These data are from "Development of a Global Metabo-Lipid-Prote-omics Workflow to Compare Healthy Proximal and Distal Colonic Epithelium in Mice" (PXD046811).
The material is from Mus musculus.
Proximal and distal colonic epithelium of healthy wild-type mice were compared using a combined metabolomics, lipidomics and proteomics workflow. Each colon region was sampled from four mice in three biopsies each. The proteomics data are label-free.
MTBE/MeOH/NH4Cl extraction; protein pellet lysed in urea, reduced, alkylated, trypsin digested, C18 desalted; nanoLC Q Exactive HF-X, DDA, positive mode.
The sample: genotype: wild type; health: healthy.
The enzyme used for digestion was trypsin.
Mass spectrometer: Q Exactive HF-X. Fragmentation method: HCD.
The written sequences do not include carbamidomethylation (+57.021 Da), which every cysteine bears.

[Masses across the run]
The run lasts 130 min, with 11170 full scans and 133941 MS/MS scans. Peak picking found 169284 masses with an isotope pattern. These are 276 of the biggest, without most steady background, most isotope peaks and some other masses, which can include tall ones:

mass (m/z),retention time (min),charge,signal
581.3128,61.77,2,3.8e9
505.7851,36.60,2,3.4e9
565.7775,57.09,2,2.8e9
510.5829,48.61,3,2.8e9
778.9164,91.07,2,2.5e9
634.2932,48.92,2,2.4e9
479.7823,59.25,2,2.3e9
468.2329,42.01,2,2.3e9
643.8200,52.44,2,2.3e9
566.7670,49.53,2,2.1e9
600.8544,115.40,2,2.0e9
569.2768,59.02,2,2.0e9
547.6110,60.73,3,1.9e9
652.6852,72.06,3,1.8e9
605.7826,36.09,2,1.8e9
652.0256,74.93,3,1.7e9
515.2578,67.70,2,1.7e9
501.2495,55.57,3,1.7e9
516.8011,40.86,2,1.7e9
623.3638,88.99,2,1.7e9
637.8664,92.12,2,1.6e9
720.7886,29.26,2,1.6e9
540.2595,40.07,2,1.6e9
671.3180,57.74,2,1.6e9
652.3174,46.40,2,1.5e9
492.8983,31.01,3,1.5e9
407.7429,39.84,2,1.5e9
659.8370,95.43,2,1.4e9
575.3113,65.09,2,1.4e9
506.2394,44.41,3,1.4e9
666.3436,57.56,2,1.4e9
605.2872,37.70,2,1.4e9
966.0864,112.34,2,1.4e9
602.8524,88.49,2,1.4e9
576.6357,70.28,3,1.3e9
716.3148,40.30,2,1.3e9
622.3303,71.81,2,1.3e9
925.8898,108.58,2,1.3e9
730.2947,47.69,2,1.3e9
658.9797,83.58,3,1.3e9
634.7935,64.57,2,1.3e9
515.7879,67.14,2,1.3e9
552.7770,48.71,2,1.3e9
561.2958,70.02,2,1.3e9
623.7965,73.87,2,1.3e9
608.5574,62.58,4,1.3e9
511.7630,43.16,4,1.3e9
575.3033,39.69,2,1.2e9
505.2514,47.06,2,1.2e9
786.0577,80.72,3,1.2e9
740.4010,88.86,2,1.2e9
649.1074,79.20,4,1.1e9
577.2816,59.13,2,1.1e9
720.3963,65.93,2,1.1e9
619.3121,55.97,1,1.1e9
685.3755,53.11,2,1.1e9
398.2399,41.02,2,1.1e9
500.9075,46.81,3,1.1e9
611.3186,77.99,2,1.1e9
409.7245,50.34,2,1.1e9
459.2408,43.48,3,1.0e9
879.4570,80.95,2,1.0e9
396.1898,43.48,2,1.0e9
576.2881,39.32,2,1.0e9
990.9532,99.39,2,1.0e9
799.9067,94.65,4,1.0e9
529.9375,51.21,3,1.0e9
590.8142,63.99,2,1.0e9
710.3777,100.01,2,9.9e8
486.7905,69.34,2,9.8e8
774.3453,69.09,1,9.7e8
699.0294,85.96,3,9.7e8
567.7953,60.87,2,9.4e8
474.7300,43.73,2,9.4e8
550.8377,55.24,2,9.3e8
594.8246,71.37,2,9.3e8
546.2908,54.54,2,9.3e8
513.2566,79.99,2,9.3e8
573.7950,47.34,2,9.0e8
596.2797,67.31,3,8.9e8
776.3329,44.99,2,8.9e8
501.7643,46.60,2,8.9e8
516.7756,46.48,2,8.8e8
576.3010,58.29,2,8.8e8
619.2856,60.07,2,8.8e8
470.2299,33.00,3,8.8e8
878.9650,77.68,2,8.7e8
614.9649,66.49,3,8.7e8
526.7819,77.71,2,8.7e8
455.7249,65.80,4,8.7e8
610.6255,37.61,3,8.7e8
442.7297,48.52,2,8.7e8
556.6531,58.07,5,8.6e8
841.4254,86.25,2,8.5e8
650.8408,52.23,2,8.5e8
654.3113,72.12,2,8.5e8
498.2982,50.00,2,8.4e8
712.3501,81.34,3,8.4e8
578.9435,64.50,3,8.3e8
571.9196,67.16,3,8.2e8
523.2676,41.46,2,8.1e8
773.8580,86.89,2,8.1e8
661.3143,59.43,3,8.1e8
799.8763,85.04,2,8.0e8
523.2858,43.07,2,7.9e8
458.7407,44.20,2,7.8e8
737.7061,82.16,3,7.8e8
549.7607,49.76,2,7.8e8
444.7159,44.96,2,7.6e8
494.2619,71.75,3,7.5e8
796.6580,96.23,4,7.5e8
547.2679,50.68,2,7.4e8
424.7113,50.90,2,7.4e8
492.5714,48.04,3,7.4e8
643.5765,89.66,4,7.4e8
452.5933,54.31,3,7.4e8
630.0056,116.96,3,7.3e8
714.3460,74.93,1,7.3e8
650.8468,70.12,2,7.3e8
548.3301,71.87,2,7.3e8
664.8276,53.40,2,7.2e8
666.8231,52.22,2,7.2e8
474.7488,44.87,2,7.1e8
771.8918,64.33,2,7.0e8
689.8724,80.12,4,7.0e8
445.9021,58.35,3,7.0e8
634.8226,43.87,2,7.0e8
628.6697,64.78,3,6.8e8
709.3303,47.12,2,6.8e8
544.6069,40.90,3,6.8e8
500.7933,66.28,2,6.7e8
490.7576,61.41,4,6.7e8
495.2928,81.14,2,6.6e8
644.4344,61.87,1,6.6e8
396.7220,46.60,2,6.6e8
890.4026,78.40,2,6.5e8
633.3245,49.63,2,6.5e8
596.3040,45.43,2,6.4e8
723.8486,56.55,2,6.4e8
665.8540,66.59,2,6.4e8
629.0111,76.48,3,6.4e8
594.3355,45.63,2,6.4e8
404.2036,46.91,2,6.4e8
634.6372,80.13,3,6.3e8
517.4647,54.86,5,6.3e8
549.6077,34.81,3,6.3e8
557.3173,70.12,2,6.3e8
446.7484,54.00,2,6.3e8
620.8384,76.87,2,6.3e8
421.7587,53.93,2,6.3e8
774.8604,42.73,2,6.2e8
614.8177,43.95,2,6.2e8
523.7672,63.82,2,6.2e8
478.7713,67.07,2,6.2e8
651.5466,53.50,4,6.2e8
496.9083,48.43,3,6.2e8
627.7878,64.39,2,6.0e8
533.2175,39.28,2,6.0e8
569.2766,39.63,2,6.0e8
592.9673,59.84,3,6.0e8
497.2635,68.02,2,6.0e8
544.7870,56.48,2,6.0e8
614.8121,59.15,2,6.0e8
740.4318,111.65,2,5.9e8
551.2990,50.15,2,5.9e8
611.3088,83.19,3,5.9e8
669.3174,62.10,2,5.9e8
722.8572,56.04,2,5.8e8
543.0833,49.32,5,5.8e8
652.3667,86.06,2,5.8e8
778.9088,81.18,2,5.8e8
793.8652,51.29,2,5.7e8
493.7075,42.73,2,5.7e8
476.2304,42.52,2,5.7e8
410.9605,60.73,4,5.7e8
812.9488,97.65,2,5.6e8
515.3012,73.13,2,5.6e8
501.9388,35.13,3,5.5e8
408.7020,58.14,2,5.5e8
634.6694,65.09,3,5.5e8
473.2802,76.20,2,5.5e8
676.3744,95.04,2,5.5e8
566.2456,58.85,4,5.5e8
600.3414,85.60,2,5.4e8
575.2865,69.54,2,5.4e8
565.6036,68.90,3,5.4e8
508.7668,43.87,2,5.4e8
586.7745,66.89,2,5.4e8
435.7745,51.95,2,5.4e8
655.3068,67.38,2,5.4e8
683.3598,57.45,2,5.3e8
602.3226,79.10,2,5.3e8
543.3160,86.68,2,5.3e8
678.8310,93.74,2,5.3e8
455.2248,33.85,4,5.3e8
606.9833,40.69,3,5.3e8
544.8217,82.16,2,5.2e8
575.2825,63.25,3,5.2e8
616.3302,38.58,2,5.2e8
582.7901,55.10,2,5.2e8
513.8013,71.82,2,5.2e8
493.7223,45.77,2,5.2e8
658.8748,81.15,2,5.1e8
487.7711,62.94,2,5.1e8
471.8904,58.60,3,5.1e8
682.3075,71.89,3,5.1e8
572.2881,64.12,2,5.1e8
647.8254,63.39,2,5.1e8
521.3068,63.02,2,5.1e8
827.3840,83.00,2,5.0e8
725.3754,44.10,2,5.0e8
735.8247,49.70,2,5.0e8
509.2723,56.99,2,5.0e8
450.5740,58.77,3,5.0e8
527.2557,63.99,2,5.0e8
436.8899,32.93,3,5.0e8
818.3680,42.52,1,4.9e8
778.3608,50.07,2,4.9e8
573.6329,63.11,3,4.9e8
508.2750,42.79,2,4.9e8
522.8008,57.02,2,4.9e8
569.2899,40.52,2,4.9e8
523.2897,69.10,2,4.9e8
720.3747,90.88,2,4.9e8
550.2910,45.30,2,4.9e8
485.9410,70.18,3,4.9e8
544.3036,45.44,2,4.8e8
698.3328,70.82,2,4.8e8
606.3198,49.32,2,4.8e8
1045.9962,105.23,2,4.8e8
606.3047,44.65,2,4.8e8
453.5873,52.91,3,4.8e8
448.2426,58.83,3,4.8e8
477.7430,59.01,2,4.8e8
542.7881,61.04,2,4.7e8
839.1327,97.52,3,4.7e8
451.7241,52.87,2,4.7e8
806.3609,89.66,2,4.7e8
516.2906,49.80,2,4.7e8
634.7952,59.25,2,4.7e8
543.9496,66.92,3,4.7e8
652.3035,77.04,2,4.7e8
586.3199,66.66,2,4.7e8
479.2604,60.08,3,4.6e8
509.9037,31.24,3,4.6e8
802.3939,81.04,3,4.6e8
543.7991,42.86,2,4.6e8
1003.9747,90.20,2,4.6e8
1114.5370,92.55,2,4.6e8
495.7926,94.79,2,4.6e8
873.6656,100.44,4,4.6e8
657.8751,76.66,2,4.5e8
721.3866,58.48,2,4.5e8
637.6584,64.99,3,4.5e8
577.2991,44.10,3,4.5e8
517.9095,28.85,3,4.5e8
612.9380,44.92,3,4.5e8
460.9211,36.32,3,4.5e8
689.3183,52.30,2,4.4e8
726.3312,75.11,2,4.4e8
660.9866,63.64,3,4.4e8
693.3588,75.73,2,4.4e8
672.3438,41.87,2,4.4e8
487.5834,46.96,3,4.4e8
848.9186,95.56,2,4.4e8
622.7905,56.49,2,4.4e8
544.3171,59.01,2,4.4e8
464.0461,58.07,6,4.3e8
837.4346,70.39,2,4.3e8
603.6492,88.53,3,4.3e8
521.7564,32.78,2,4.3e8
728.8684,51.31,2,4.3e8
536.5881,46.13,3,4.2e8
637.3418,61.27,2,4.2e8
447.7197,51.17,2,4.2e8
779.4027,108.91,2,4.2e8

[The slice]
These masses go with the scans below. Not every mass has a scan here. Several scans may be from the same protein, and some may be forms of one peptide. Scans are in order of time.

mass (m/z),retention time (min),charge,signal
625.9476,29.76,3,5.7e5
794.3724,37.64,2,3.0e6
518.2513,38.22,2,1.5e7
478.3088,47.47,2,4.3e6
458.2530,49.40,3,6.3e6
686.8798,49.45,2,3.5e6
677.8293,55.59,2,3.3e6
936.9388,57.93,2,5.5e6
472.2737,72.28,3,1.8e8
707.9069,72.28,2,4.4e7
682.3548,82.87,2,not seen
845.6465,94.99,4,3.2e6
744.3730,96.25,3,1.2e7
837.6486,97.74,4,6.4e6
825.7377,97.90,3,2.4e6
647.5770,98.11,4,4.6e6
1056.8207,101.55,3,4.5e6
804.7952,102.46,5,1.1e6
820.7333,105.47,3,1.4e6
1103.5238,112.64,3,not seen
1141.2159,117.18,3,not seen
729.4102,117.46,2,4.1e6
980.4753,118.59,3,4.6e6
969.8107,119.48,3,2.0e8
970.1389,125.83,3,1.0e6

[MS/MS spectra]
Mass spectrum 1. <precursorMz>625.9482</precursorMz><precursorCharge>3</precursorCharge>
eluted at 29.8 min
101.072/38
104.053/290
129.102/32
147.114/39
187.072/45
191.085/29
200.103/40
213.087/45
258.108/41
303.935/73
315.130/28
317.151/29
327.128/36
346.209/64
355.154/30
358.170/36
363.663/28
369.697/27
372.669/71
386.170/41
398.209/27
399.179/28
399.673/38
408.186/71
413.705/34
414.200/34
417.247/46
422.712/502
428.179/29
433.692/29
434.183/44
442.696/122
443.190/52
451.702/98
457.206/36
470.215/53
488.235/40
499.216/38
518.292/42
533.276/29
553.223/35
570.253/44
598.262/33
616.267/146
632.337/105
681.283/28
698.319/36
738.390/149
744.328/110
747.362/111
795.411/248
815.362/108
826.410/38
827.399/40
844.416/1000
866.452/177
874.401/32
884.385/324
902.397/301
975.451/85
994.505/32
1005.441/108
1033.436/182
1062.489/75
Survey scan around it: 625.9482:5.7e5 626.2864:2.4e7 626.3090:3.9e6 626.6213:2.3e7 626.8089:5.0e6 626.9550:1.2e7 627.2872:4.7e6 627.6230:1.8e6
Peptide candidates: not identified

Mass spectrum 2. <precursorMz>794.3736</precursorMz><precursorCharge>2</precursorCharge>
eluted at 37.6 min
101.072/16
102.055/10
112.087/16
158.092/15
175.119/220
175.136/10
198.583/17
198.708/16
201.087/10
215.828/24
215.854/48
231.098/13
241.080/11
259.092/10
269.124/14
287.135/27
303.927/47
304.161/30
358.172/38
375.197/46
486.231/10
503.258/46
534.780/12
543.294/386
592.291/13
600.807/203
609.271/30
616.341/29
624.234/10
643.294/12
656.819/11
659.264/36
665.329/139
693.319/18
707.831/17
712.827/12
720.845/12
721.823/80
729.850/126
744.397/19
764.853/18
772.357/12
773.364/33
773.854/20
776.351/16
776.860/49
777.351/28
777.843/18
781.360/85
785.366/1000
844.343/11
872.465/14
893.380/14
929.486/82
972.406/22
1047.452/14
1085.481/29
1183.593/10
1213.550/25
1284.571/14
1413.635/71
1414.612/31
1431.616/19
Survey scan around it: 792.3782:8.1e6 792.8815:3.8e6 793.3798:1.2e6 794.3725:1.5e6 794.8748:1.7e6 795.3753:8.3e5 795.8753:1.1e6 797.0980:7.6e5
Peptide candidates:
  EEEDRGQQLQAER, probability 0.99
What each peak is: 785.366 p-H2O^2+, 543.294 y9^2+, 175.119 y1, 600.807 y10^2+, 665.329 y11^2+, 729.850 y12^2+, 929.486 y8, 1413.635 b12, 375.197 y3, 503.258 y4, 358.172 y3-NH3, 659.264 b5, 304.161 y2, 616.341 y5, 1085.481 b9, 287.135 y2-NH3, 1213.550 b10, 972.406 b8, 744.397 y6, 112.087 R-NH3 immonium, 101.072 Q immonium, 158.092 y1-NH3, 1284.571 b11, 872.465 y7, 592.291 y10-NH3^2+, 231.098 a2, 534.780 y9-NH3^2+, 720.845 y12-H2O^2+, 844.343 b7, 656.819 y11-NH3^2+, 241.080 b2-H2O, 1183.593 y10-NH3, 486.231 y4-NH3, 259.092 b2, 201.087 internal-AE, 102.055 a1

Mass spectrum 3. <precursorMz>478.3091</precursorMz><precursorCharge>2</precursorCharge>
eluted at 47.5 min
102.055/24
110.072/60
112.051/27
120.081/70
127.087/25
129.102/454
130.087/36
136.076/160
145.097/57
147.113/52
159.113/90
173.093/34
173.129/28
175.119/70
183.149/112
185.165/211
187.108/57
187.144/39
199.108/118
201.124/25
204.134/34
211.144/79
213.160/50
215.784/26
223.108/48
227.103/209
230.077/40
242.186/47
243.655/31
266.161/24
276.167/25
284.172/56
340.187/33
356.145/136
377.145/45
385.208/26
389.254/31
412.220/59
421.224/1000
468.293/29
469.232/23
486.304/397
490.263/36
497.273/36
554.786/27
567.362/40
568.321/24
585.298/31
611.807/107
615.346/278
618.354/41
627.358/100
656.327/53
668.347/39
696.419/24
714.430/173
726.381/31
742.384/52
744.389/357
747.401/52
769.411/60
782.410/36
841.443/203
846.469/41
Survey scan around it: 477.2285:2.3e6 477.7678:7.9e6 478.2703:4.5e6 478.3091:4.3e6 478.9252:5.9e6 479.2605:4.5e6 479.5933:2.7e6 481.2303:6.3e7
Peptide candidates:
  LKFVALHK, probability 0.90
What each peak is: 129.102 y1-H2O, 714.430 y6, 120.081 F immonium, 110.072 H immonium, 284.172 y2, 147.113 y1, 242.186 b2, 567.362 y5, 130.087 y1-NH3, 389.254 b3, 468.293 y4, 266.161 y2-H2O
Probable co-eluting peptide: VINDFVEKGTQGK, 3+, precursor 478.92. Ions: 204.134 y2, 213.160 b2, 490.263 y5, 618.354 y6, 747.401 y7, 846.469 y8

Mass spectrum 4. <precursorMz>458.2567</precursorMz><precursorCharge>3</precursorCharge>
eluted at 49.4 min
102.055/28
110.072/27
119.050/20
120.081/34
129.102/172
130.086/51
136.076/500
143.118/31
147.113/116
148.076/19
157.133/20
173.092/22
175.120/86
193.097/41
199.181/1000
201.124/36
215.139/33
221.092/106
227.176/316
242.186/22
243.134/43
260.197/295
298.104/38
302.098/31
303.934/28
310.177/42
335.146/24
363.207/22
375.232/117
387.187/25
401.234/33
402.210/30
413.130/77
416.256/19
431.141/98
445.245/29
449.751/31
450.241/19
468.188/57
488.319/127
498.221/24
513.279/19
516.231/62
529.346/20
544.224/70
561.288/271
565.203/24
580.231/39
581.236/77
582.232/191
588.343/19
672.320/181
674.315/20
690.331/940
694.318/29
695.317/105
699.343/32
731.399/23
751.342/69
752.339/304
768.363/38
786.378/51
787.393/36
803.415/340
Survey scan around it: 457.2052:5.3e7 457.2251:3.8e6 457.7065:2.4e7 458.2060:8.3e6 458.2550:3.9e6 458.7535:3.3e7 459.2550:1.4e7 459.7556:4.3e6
Peptide candidates:
  IRQDADSVITVR, probability 0.90
What each peak is: 488.319 y4, 375.232 y3, 175.120 y1, 786.378 b7, 768.363 b7-H2O, 699.343 b6, 513.279 b4

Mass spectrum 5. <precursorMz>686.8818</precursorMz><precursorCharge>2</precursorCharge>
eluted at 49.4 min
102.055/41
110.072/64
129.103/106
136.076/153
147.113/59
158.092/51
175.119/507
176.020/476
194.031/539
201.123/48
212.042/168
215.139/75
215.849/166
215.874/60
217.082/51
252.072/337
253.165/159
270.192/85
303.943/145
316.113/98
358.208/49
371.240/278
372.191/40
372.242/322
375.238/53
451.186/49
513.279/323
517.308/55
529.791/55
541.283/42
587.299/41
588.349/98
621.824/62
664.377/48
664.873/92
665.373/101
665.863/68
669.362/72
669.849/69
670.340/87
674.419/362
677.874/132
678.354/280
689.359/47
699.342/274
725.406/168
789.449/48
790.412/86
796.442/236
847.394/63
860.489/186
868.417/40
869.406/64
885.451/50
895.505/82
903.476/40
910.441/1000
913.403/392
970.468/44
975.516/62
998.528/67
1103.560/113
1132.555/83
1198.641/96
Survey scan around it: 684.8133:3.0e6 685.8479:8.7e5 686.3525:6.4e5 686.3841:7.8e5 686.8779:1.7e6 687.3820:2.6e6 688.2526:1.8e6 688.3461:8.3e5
The same neutral mass as scan 4, at another charge and at about the same time. Recurring here: that scan's b4, b6, y1 and y3.
Peptide candidates:
  IRQDADSVITVR, probability 0.99
What each peak is: 175.119 y1, 674.419 y6, 513.279 b4, 699.342 b6, 860.489 y8, 253.165 b2-NH3, 677.874 p-H2O^2+, 1103.560 y10, 1198.641 b11, 270.192 b2, 998.528 b9, 621.824 y11-NH3^2+, 975.516 y9, 375.238 y3, 158.092 y1-NH3, 885.451 b8, 358.208 y3-NH3, 789.449 y7, 541.283 b10-H2O^2+, 868.417 b8-NH3

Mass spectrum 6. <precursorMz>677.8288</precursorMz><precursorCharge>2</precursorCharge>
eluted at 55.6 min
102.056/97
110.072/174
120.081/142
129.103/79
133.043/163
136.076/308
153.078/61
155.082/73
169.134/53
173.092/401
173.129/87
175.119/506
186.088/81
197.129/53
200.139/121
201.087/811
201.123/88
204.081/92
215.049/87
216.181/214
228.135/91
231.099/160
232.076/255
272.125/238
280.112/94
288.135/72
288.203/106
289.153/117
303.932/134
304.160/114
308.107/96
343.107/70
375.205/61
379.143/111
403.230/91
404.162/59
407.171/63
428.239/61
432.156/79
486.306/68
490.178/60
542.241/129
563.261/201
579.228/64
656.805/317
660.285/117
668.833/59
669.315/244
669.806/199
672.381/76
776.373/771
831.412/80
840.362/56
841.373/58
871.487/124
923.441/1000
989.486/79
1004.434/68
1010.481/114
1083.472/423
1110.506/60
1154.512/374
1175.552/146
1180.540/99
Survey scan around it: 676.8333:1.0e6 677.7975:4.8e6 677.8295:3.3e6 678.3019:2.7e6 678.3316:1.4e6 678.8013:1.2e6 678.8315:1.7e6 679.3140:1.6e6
Peptide candidates:
  ISGSSMTKEMQR, probability 0.90
What each peak is: 923.441 y7, 175.119 y1, 1154.512 y10, 669.315 p-NH3^2+, 563.261 y4, 1010.481 y8, 1180.540 b11, 102.056 E immonium, 201.123 b2, 173.129 a2, 668.833 p-H2O^2+
Probable co-eluting peptide: AEACFVNCVER, 2+, precursor 677.80. Ions: 201.087 b2, 272.125 b3, 304.160 y2, 403.230 y3, 432.156 b4, 579.228 b5, 776.373 y6, 1083.472 y8

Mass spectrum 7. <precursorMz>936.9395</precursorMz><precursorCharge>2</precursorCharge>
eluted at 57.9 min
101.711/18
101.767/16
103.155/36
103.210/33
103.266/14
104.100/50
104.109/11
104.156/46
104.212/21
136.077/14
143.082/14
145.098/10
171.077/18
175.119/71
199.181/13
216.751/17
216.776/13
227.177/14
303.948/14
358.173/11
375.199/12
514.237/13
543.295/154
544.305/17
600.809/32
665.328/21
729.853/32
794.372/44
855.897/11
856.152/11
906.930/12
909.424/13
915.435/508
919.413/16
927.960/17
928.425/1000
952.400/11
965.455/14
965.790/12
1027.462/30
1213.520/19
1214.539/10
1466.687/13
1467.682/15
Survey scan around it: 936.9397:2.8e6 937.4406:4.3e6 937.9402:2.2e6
Compared with scan 2, the neutral mass is about 285.13 Da heavier. The peaks in common include scan 2's y1, y3, y9^2+, y10^2+, y11^2+ and y12^2+.
Peptide candidates:
  [+43.0058]-LEEEEDRGQQLQAER, probability 0.85
What each peak is: 928.425 p-NH3^2+, 543.295 y9^2+, 175.119 y1, 794.372 y13^2+, 729.853 y12^2+, 600.809 y10^2+, 665.328 y11^2+, 375.199 y3, 358.173 y3-NH3

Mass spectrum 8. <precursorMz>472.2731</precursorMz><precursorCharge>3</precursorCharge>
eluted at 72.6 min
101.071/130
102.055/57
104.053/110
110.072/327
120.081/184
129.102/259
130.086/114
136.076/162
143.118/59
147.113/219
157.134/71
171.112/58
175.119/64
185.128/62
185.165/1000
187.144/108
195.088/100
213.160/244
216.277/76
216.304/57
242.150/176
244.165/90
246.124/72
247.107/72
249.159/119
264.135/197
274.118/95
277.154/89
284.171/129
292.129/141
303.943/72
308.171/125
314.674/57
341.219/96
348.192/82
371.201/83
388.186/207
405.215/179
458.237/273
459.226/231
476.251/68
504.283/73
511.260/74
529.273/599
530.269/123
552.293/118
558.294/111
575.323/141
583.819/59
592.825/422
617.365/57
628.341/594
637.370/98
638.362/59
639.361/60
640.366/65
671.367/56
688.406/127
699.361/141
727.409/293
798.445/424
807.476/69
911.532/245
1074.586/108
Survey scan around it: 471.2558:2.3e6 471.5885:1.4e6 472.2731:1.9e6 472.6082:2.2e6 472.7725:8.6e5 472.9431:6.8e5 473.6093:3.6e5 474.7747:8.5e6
Peptide candidates:
  VIQYLAVVASSHK, probability 0.99
What each peak is: 185.165 a2, 529.273 y5, 628.341 y6, 798.445 y8, 592.825 y11-H2O^2+, 110.072 H immonium, 727.409 y7, 458.237 y4, 129.102 y1-H2O, 911.532 y9, 213.160 b2, 147.113 y1, 264.135 internal-QY-CO, 405.215 internal-IQY, 242.150 internal-IQ, 136.076 Y immonium, 292.129 internal-QY, 101.071 Q immonium, 284.171 y2, 688.406 b6, 249.159 internal-YL-CO, 130.086 y1-NH3, 1074.586 y10, 341.219 b3, 277.154 internal-YL, 371.201 y3, 348.192 internal-YLA, 511.260 y5-H2O, 504.283 b4, 157.134 internal-LA-CO, 476.251 internal-QYLA, 185.128 internal-LA, 143.118 internal-AV-CO, 171.112 internal-AV, 314.674 y6^2+, 617.365 b5

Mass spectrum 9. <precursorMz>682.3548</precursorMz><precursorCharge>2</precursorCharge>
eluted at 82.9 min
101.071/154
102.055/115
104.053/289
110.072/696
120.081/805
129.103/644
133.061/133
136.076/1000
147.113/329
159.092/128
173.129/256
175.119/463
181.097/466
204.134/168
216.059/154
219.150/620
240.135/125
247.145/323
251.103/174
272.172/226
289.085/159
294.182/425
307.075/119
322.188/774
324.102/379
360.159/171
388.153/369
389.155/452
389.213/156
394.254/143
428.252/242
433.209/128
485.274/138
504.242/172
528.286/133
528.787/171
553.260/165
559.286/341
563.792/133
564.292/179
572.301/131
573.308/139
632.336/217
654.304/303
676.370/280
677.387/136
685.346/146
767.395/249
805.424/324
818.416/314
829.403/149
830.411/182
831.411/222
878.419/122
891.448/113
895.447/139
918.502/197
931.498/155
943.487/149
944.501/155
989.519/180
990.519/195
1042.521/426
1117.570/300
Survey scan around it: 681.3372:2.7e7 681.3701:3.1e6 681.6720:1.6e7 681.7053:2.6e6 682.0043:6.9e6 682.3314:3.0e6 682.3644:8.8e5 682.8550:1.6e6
Peptide candidates:
  FVADLWKDVDR, probability 0.99
What each peak is: 120.081 F immonium, 219.150 a2, 175.119 y1, 559.286 y9^2+, 247.145 b2, 818.416 y6, 1117.570 y9, 632.336 y5, 504.242 y4, 389.213 y3, 931.498 y7, 528.286 b5-H2O, 159.092 W immonium, 433.209 b4

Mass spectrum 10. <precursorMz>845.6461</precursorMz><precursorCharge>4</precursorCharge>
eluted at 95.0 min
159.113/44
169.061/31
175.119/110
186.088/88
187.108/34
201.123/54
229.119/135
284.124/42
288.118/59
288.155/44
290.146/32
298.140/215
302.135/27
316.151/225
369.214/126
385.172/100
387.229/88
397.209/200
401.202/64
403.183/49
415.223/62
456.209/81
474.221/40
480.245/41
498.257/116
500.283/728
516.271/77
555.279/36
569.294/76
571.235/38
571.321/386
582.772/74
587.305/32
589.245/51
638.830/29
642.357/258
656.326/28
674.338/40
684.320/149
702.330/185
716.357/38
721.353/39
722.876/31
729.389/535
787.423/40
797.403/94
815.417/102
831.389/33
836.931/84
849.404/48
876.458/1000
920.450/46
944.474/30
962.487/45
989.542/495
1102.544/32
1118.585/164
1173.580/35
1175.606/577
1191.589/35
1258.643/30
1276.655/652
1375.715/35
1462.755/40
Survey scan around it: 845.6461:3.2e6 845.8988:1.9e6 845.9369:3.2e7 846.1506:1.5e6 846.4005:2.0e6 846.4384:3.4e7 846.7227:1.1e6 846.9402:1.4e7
Peptide candidates:
  GQLSDDEKFLFVDKNFMNSPM[+15.9949]AQADW[+31.9898]VAK, probability 0.20
  GQLSDDEKFLFVDKNFMNSP[+15.9949]MAQADW[+31.9898]VAK, probability 0.05
These differ only in where the modification sits.
What each peak is, taking the likeliest candidate: 186.088 b2, 582.772 y10^2+, 201.123 y2-NH3, 849.404 y7, 920.450 y8, 159.113 y3^2+, 721.353 y6, 831.389 y28^4+, 169.061 b2-NH3

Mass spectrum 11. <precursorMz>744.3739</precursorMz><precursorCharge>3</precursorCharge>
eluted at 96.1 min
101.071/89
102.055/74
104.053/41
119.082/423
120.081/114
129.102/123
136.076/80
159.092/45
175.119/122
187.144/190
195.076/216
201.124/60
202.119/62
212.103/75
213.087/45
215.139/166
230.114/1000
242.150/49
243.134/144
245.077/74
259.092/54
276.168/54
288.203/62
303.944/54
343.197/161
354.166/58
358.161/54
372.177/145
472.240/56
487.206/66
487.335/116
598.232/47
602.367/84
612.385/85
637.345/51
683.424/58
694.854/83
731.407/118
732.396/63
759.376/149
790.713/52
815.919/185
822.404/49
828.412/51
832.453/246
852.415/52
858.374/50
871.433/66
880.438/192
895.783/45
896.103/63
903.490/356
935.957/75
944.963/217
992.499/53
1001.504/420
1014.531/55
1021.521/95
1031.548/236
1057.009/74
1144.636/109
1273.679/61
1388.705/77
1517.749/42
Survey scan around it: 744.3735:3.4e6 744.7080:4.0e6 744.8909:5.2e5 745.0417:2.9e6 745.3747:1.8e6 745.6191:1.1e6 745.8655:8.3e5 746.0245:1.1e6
Peptide candidates:
  TQLEELEDELQATEDAKLR, probability 0.99
What each peak is: 230.114 b2, 1001.504 y17^2+, 903.490 y8, 832.453 y7, 1031.548 y9, 944.963 y16^2+, 880.438 y15^2+, 815.919 y14^2+, 215.139 internal-LE-CO, 343.197 b3, 759.376 y13^2+, 372.177 internal-LEE, 243.134 internal-LE, 175.119 y1, 731.407 y6, 487.335 y4, 1144.636 y10, 101.071 Q immonium, 602.367 y5, 694.854 y12^2+, 1388.705 y12, 935.957 y16-H2O^2+, 212.103 b2-H2O, 1057.009 y18-NH3^2+, 245.077 internal-ED, 102.055 E immonium, 871.433 y15-H2O^2+, 487.206 internal-ELED, 288.203 y2, 202.119 a2, 1273.679 y11, 354.166 internal-LEE-H2O, 472.240 b4, 1014.531 y9-NH3, 358.161 internal-LED, 259.092 internal-EE, 992.499 y17-H2O^2+, 637.345 y11^2+, 242.150 internal-QL, 213.087 b2-NH3, 1517.749 y13

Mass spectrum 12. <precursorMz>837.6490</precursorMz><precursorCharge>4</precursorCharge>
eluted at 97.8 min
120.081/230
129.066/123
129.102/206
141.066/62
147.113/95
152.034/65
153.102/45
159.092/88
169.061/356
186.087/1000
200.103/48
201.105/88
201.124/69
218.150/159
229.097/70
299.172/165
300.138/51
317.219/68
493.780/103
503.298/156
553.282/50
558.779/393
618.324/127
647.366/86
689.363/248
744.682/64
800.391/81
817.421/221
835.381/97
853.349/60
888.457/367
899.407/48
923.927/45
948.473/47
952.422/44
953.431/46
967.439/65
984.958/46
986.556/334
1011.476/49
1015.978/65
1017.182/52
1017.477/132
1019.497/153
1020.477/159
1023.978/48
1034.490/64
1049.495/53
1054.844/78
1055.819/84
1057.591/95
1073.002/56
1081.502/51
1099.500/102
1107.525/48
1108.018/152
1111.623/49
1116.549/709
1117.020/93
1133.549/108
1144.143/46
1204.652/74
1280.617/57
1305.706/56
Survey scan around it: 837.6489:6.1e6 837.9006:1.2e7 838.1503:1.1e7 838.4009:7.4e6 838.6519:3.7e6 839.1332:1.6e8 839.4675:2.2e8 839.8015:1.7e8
Peptide candidates:
  GQLSDDEKFLFVDKNFM[+15.9949]NSPMAQADWVAK, probability 0.99
What each peak is: 186.087 b2, 1116.549 y10, 558.779 y10^2+, 888.457 y8, 169.061 b2-NH3, 689.363 y6, 120.081 F immonium, 817.421 y7, 129.102 y1-H2O, 299.172 b3, 218.150 y2, 503.298 y4, 1019.497 y9, 1108.018 y19^2+, 618.324 y5, 1133.549 b10, 1099.500 y19-NH3^2+, 147.113 y1, 159.092 W immonium, 800.391 y7-NH3, 1054.844 y27^3+, 201.124 y2-NH3, 317.219 y3, 1015.978 b17^2+, 744.682 b19^3+, 1034.490 y18^2+, 1280.617 b11, 1073.002 b18^2+, 300.138 internal-PMA, 200.103 internal-AQ, 984.958 y17^2+

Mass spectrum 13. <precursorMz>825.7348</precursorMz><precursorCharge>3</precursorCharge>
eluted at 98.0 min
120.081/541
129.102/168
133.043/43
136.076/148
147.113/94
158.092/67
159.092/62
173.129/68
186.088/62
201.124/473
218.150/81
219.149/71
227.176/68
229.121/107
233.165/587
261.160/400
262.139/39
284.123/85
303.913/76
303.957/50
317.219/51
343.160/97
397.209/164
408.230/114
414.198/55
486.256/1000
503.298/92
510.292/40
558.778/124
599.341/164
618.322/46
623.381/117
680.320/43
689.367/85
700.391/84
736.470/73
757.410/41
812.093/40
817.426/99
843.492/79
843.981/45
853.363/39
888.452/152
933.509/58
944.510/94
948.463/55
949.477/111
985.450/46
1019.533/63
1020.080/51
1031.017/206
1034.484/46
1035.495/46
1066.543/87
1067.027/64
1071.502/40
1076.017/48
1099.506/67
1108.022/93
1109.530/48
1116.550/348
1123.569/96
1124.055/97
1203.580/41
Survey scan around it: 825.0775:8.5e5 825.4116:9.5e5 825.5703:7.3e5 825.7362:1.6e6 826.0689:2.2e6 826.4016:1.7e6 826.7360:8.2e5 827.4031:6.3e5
Against scan 12, this peptide measures about 872.38 Da lighter. Recurring here: that scan's y5, y6, y7, y8, y10, y10^2+, y18^2+ and y19^2+. Moved by the same mass: scan 12's b10 to 261.160 (b2 here), b11 to 408.230 (b3 here).
Peptide candidates:
  FLFVDKNFM[+15.9949]NSPMAQADWVAK, probability 0.99
What each peak is: 233.165 a2, 120.081 F immonium, 201.124 y2-NH3, 261.160 b2, 1116.550 y10, 129.102 y1-H2O, 888.452 y8, 558.778 y10^2+, 408.230 b3, 817.426 y7, 147.113 y1, 1108.022 y19^2+, 503.298 y4, 689.367 y6, 218.150 y2, 159.092 W immonium, 317.219 y3, 1076.017 y19-CH4SO^2+, 618.322 y5, 1034.484 y18^2+, 680.320 b11^2+, 1203.580 y11

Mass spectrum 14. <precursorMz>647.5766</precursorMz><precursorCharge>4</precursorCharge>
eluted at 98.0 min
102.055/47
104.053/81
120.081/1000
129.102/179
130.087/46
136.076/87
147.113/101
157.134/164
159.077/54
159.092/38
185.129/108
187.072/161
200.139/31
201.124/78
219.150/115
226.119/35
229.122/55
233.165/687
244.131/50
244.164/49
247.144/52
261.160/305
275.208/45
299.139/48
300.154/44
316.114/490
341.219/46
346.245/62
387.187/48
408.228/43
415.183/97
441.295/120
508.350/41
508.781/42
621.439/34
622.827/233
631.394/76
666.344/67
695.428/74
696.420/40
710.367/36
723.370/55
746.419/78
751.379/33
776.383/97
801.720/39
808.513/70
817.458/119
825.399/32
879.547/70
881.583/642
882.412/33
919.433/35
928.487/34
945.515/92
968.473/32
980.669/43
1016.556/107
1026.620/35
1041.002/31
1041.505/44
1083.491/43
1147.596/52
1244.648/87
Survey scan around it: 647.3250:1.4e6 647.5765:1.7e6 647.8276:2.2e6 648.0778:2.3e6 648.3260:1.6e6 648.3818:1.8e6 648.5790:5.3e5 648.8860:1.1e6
Against scan 13, the neutral mass is about 112.09 Da heavier. Recurring here: that scan's b2, b3 and y1.
Peptide candidates:
  FLFVDKNFMNSPMAQADWVAKK, probability 0.99
What each peak is: 120.081 F immonium, 233.165 a2, 261.160 b2, 622.827 y11^2+, 129.102 y1-H2O, 187.072 internal-AD, 817.458 y7, 219.150 internal-FV-CO, 1016.556 y9, 147.113 y1, 776.383 y20^3+, 945.515 y8, 1244.648 y11, 104.053 M immonium, 746.419 y6, 631.394 y5, 666.344 y12^2+, 346.245 y3, 723.370 y13^2+, 159.077 internal-AD-CO, 1147.596 y10, 247.144 internal-FV, 244.131 internal-DK, 130.087 y1-NH3, 275.208 y2, 1041.505 y18^2+ 13C, 408.228 b3, 508.781 y9^2+, 159.092 W immonium, 919.433 y16^2+, 928.487 y8-NH3, 200.139 internal-AK, 1041.002 y18^2+

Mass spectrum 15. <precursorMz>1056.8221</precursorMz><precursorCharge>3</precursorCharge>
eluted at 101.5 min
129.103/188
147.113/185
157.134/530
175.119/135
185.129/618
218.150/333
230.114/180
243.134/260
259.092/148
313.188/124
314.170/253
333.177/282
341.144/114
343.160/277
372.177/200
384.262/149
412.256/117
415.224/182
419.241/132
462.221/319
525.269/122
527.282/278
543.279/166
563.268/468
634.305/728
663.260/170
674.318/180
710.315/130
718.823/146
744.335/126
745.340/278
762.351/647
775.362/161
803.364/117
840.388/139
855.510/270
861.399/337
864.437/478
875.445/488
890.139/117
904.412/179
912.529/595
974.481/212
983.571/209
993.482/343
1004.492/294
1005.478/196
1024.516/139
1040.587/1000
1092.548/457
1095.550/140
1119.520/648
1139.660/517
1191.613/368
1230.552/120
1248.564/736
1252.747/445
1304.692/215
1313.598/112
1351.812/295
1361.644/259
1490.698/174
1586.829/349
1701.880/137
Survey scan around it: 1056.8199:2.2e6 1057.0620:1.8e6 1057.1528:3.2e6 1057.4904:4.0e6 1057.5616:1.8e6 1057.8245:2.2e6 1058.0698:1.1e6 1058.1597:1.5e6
Peptide candidates:
  ALETQMEEM[+15.9949]KTQLEELEDELQATEDAK, probability 0.98
What each peak is: 1248.564 y11, 634.305 y6, 1119.520 y10, 185.129 b2, 157.134 a2, 875.445 y8, 563.268 y5, 218.150 y2, 462.221 y4, 1004.492 y9, 333.177 y3, 745.340 y7-NH3, 243.134 internal-LE, 1361.644 y12, 314.170 b3, 372.177 internal-LEE, 129.103 y1-H2O, 147.113 y1, 415.224 b4, 674.318 b6, 230.114 internal-TQ, 904.412 b15^2+, 1490.698 y13, 543.279 b5, 775.362 b13^2+, 259.092 internal-EE, 718.823 b12^2+, 710.315 b12-NH3^2+, 313.188 internal-LQA, 525.269 b5-H2O, 1230.552 y11-H2O, 803.364 b7, 1313.598 y22^2+

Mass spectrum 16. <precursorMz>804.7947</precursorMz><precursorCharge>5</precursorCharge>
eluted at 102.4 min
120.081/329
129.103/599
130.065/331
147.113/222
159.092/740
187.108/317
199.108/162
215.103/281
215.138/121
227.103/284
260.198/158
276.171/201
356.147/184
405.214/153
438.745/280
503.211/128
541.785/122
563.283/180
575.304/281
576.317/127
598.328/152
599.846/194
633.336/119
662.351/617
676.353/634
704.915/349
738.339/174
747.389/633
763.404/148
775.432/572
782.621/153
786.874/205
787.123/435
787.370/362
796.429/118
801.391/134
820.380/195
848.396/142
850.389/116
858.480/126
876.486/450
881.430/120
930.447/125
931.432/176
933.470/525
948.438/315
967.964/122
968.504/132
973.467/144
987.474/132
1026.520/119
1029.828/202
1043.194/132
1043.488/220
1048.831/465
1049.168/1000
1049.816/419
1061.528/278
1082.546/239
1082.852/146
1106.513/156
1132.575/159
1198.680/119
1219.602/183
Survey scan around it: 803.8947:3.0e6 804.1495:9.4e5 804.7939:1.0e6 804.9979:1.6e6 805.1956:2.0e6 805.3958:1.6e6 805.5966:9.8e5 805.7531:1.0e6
Peptide candidates:
  FKETGVITPEEFVAAGDHLVHHCPTWQWATGEELK, probability 0.99
What each peak is: 1049.168 y27^3+ 13C, 159.092 W immonium, 676.353 y6, 747.389 y7, 662.351 b6, 129.103 y1-H2O, 775.432 b7, 933.470 y8, 1048.831 y27^3+, 876.486 b8, 120.081 F immonium, 227.103 internal-PE, 575.304 y5, 438.745 b8^2+, 1061.528 y9, 147.113 y1, 1029.828 b27^3+, 276.171 b2, 356.147 internal-PEE, 563.283 b5, 931.432 y15-H2O^2+, 199.108 internal-TP, 260.198 y2, 405.214 b3, 973.467 y25^3+, 848.396 y22^3+, 801.391 p-NH3^5+, 503.211 internal-PEEF, 858.480 b8-H2O, 930.447 y24^3+, 215.138 internal-IT, 881.430 y23^3+

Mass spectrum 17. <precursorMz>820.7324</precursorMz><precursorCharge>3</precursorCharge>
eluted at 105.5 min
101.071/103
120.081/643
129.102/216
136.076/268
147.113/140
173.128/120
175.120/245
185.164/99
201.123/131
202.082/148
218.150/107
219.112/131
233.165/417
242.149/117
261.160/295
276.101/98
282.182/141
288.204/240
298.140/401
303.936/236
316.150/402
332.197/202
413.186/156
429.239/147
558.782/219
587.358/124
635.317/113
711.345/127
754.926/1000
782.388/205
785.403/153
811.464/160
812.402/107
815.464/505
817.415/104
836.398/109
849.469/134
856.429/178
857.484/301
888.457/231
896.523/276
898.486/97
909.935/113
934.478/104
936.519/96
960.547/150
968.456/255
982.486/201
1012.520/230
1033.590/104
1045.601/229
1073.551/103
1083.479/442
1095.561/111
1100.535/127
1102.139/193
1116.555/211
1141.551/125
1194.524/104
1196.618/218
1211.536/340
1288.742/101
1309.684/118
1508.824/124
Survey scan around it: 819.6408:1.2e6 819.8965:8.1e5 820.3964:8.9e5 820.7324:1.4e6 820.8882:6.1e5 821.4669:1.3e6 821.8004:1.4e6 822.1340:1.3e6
Relative to scan 13, this peptide measures about 15.01 Da lighter. Shared peaks include scan 13's b2, y1, y2, y7, y8, y10 and y10^2+. Shifted by that mass, divided by the ion's charge: that scan's y19^2+ to 1100.535.
Peptide candidates:
  FLFVDKN[+0.9840]FMNSPMAQADWVAK, probability 0.70
What each peak is: 120.081 F immonium, 233.165 a2, 261.160 b2, 968.456 y17-H2O^2+, 888.457 y8, 1012.520 b8, 558.782 y10^2+, 129.102 y1-H2O, 1116.555 y10, 147.113 y1, 201.123 y2-NH3, 1100.535 y19^2+, 218.150 y2, 817.415 y7, 101.071 Q immonium

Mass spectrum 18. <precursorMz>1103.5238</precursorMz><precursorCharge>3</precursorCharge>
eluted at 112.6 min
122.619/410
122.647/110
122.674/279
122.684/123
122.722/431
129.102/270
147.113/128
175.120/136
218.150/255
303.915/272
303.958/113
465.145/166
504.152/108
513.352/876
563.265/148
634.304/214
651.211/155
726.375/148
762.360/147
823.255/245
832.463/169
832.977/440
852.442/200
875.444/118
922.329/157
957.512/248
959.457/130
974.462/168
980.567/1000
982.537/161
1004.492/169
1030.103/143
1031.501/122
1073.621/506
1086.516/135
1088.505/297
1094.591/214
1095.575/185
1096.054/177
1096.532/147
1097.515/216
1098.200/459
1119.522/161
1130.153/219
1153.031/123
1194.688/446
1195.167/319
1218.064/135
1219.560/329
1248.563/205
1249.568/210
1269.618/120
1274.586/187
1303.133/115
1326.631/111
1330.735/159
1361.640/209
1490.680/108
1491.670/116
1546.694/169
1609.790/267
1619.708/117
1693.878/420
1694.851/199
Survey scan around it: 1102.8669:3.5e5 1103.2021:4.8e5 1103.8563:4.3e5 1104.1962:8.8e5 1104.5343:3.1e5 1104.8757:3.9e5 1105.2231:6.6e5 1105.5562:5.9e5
Compared with scan 15, this peptide measures about 140.11 Da heavier. Recurring here: that scan's y5, y6, y8, y9, y10, y11, y12 and y13. Shifted by that mass, divided by the ion's charge: that scan's b15^2+ to 974.462 (b16^2+ here).
Peptide candidates:
  RALETQMEEMKTQLEELEDELQATEDAK, probability 0.99
What each peak is: 1219.560 b10, 1088.505 b9, 129.102 y1-H2O, 218.150 y2, 1097.515 p-H2O^3+, 634.304 y6, 1249.568 y11 13C, 1361.640 y12, 1248.563 y11, 1004.492 y9, 974.462 b16^2+, 1119.522 y10, 563.265 y5, 762.360 y7, 1086.516 b18-H2O^2+, 959.457 b8, 147.113 y1, 1153.031 b19^2+, 875.444 y8, 1619.708 y14, 1490.680 y13

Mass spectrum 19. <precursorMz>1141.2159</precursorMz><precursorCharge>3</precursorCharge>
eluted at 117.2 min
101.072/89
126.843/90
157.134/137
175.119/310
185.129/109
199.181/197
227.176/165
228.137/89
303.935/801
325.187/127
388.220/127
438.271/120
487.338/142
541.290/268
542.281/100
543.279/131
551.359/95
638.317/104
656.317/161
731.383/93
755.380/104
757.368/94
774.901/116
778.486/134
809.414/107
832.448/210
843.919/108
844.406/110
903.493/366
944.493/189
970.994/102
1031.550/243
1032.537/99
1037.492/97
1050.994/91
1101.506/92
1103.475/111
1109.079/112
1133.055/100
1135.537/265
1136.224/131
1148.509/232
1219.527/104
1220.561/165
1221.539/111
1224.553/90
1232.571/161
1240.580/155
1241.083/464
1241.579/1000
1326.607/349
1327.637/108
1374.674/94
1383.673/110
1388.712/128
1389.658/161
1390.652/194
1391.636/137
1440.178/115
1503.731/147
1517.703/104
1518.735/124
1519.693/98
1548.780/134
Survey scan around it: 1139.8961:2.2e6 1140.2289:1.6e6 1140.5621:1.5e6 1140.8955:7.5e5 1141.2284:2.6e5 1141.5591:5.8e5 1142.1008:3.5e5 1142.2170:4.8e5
Compared with scan 11, the neutral mass is about 1190.53 Da heavier. The peaks in common include that scan's y1, y4, y7, y8, y9 and y12.
Peptide candidates:
  ALETQMEEMKTQLEELEDELQATEDAKLR, probability 0.90
What each peak is: 903.493 y8, 175.119 y1, 1135.537 p-NH3^3+, 1031.550 y9, 832.448 y7, 656.317 b6-H2O, 487.338 y4, 157.134 a2, 543.279 b5, 1388.712 y12, 1440.178 y24^2+, 185.129 b2, 1374.674 y23^2+, 101.072 Q immonium
Probable co-eluting peptide: LNLPINIIGLAPLCENM[+15.9949]PSGK, 2+, precursor 1140.62. Ions: 228.137 b2, 388.220 y4, 438.271 b4, 551.359 b5, 778.486 b7, 1148.509 y10, 1389.658 y13

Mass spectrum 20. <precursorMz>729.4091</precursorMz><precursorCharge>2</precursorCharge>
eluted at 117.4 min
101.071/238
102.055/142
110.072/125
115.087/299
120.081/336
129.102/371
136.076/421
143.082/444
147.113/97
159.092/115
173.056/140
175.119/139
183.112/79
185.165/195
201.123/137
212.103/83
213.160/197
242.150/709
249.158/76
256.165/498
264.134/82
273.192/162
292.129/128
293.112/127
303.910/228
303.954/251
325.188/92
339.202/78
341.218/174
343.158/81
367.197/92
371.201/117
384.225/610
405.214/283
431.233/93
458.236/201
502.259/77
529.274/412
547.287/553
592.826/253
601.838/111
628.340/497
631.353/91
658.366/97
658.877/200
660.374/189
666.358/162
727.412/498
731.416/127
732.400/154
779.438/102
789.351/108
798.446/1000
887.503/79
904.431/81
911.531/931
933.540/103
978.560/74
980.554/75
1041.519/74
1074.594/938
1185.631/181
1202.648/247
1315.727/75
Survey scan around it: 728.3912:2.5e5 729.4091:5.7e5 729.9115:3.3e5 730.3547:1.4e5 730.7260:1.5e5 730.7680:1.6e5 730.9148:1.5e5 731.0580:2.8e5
Compared with scan 8, this peptide measures about 43.01 Da heavier. Shared peaks include that scan's y3, y4, y5, y6, y7, y8, y9 and y10. Shifted by that mass: scan 8's b2 to 256.165, b3 to 384.225, b4 to 547.287, b5 to 660.374, b6 to 731.416.
Peptide candidates:
  [+43.0058]-VIQYLAVVASSHK, probability 0.90
What each peak is: 798.446 y8, 1074.594 y10, 911.531 y9, 242.150 internal-IQ, 384.225 b3, 547.287 b4, 727.412 y7, 256.165 b2, 628.340 y6, 143.082 b1, 136.076 Y immonium, 529.274 y5, 129.102 y1-H2O, 115.087 a1, 405.214 internal-IQY, 592.826 y11-H2O^2+, 1202.648 y11, 101.071 Q immonium, 458.236 y4, 660.374 b5, 1185.631 y11-NH3, 341.218 internal-AVVA, 292.129 internal-QY, 731.416 b6, 110.072 H immonium, 371.201 y3, 601.838 y11^2+, 658.366 y12^2+, 147.113 y1, 367.197 b3-NH3, 264.134 internal-QY-CO, 1315.727 y12

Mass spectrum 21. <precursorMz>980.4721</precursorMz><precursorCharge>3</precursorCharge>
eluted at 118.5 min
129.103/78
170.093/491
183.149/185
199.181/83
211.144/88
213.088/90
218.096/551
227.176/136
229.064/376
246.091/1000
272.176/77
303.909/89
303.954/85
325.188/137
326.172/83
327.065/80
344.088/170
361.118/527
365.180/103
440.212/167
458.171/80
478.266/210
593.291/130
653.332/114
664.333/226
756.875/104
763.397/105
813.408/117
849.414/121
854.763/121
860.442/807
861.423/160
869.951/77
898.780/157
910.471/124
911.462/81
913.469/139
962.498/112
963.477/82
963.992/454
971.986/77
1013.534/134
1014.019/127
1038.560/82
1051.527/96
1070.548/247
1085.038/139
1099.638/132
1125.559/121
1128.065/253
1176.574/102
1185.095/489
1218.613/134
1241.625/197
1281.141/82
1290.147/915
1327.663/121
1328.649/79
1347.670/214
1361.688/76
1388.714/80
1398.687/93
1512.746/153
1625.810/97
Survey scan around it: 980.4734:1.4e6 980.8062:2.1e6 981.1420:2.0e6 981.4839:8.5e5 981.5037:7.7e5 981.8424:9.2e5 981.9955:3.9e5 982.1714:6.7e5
Peptide candidates:
  NMDPLNDNVTSLLNASSDKFVADLW[+31.9898]K, probability 0.90
What each peak is: 246.091 b2, 1290.147 y23^2+, 860.442 y23^3+, 218.096 a2, 361.118 b3, 1185.095 y21^2+, 963.992 y17^2+, 229.064 b2-NH3, 1128.065 y20^2+, 1070.548 y19^2+, 664.333 y5, 1347.670 y24^2+, 478.266 y3, 1241.625 y22^2+, 183.149 internal-PL-CO, 344.088 b3-NH3, 440.212 internal-DPLN, 898.780 y24^3+, 1512.746 y13, 913.469 y16^2+, 325.188 internal-PLN, 227.176 internal-LL, 1013.534 y18^2+, 593.291 y4, 910.471 y7, 1327.663 y11, 813.408 y14^2+, 763.397 y6, 756.875 y13^2+, 365.180 y2, 1176.574 y21-NH3^2+, 1625.810 y14, 1398.687 y12, 213.088 internal-DP, 211.144 internal-PL, 199.181 internal-LL-CO, 326.172 internal-DPL, 1281.141 y23-H2O^2+, 1038.560 y8, 458.171 b4, 129.103 y1-H2O, 869.951 y15^2+

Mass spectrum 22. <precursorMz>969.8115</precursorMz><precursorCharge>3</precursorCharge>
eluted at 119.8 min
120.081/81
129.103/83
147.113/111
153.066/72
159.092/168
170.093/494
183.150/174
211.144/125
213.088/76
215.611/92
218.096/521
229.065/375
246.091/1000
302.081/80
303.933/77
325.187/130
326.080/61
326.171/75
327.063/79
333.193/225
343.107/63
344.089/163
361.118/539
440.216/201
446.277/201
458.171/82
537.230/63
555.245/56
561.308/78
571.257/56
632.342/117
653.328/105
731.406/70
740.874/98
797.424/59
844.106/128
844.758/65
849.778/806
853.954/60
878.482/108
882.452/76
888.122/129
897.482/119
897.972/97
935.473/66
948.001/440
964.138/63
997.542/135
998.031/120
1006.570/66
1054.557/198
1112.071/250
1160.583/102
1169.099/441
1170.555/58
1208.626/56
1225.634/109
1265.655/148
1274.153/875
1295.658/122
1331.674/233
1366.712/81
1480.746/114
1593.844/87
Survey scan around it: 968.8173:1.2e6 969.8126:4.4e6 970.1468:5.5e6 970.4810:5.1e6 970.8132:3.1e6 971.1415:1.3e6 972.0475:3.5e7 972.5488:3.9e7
Relative to scan 21, the neutral mass is about 31.98 Da lighter. The peaks in common include scan 21's b2, b3 and b4. Shifted by that mass: scan 21's y2 to 333.193, y3 to 446.277, y4 to 561.308, y5 to 632.342, y6 to 731.406.
Peptide candidates:
  NMDPLNDNVTSLLNASSDKFVADLWK, probability 0.99
What each peak is: 246.091 b2, 1274.153 y23^2+, 849.778 y23^3+, 361.118 b3, 218.096 a2, 1169.099 y21^2+, 948.001 y17^2+, 229.065 b2-NH3, 1112.071 y20^2+, 1331.674 y24^2+, 333.193 y2, 440.216 internal-DPLN, 446.277 y3, 1054.557 y19^2+, 183.150 internal-PL-CO, 159.092 W immonium, 344.089 b3-NH3, 1265.655 y23-NH3^2+, 997.542 y18^2+, 325.187 internal-PLN, 888.122 y24^3+, 211.144 internal-PL, 1295.658 y11, 897.482 y16^2+, 632.342 y5, 1480.746 y13, 147.113 y1, 1225.634 y22^2+, 878.482 y7, 653.328 internal-PLNDNV, 1160.583 y21-NH3^2+, 740.874 y13^2+, 1593.844 y14, 129.103 y1-H2O, 458.171 b4, 120.081 F immonium, 1366.712 y12, 561.308 y4, 213.088 internal-DP, 326.171 internal-DPL, 731.406 y6, 1006.570 y8, 964.138 p-NH3^3+, 343.107 b3-H2O, 853.954 y15^2+, 797.424 y14^2+, 571.257 b5, 1208.626 y10

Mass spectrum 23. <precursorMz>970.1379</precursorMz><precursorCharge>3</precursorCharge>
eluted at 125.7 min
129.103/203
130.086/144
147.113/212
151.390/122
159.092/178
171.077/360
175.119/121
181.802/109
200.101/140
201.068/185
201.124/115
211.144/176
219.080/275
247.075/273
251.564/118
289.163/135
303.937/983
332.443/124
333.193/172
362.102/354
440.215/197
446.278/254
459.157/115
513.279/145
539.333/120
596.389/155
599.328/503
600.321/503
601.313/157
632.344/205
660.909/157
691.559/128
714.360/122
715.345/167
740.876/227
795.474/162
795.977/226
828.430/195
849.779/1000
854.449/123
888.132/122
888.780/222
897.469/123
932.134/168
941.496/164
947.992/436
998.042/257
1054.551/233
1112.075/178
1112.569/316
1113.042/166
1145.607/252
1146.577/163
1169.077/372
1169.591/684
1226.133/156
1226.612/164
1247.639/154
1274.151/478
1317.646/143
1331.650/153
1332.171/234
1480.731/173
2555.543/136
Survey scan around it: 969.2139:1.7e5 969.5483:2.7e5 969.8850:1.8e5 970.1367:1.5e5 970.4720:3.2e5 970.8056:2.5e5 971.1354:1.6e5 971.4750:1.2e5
Relative to scan 22, the neutral mass is about 0.98 Da heavier. Recurring here: scan 22's y16^2+, y17^2+, y19^2+, y20^2+, y21^2+, y23^2+, y23^3+ and y24^2+. Moved by the same mass: that scan's b2 to 247.075, b3 to 362.102, b4 to 459.157.
Peptide candidates:
  N[+0.9840]MDPLNDNVTSLLNASSDKFVADLWK, probability 0.98
What each peak is: 849.779 y23^3+, 1274.151 y23^2+, 947.992 y17^2+, 1169.077 y21^2+, 362.102 b3, 1112.569 y20^2+ 13C, 219.080 a2, 247.075 b2, 446.278 y3, 1054.551 y19^2+, 740.876 y13^2+, 147.113 y1, 632.344 y5, 129.103 y1-H2O, 440.215 internal-DPLN, 1112.075 y20^2+, 159.092 W immonium, 1480.731 y13, 333.193 y2, 1331.650 y24^2+, 130.086 y1-NH3, 897.469 y16^2+, 459.157 b4

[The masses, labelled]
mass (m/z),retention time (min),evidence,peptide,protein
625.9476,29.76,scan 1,unknown,-
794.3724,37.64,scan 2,EEEDRGQQLQAER,a variant or close relative of Myh11
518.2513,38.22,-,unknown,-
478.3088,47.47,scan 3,LKFVALHK,Acbd3
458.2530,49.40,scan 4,IRQDADSVITVR,Acbd3
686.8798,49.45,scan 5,IRQDADSVITVR,Acbd3
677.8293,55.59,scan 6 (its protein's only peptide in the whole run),ISGSSMTKEMQR,Uncharacterized protein C10orf62 homolog (Q80Y39) (rests on one peptide)
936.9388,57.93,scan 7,[+43.0058]-LEEEEDRGQQLQAER,a variant or close relative of Myh11
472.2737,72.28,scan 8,VIQYLAVVASSHK,Myh11
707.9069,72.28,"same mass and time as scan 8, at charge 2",VIQYLAVVASSHK,Myh11
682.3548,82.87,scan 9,FVADLWKDVDR,Myh11
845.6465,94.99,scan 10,GQLSDDEKFLFVDKNFMNSPM[+15.9949]AQADW[+31.9898]VAK (only a guess),"Myh11, if the peptide is right"
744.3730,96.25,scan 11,TQLEELEDELQATEDAKLR,a variant or close relative of Myh11
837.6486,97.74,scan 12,GQLSDDEKFLFVDKNFM[+15.9949]NSPMAQADWVAK,Myh11
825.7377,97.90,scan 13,FLFVDKNFM[+15.9949]NSPMAQADWVAK,Myh11
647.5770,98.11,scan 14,FLFVDKNFMNSPMAQADWVAKK,Myh11
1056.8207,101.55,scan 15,ALETQMEEM[+15.9949]KTQLEELEDELQATEDAK,a variant or close relative of Myh11
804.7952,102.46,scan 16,FKETGVITPEEFVAAGDHLVHHCPTWQWATGEELK,Atg3
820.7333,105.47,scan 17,FLFVDKN[+0.9840]FMNSPMAQADWVAK (uncertain),"Myh11, if the peptide is right"
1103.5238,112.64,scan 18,RALETQMEEMKTQLEELEDELQATEDAK,a variant or close relative of Myh11
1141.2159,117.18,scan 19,ALETQMEEMKTQLEELEDELQATEDAKLR,a variant or close relative of Myh11
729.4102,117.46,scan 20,[+43.0058]-VIQYLAVVASSHK,Myh11
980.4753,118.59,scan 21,NMDPLNDNVTSLLNASSDKFVADLW[+31.9898]K,Myh11
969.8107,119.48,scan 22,NMDPLNDNVTSLLNASSDKFVADLWK,Myh11
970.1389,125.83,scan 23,N[+0.9840]MDPLNDNVTSLLNASSDKFVADLWK,Myh11

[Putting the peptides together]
- Scans 2, 7, 8, 9, 11, 12, 13, 14, 15, 18, 19, 20, 21, 22 and 23: 12 peptides of Myosin-11 (Myh11, O08638) or of its close relatives. Scans 10 and 17 may belong here too.
- Scans 3, 4 and 5: 2 peptides of Golgi resident protein GCP60 (Acbd3, Q8BMP6). These scans cover residues 107-114 and 384-395 of its 525 residues.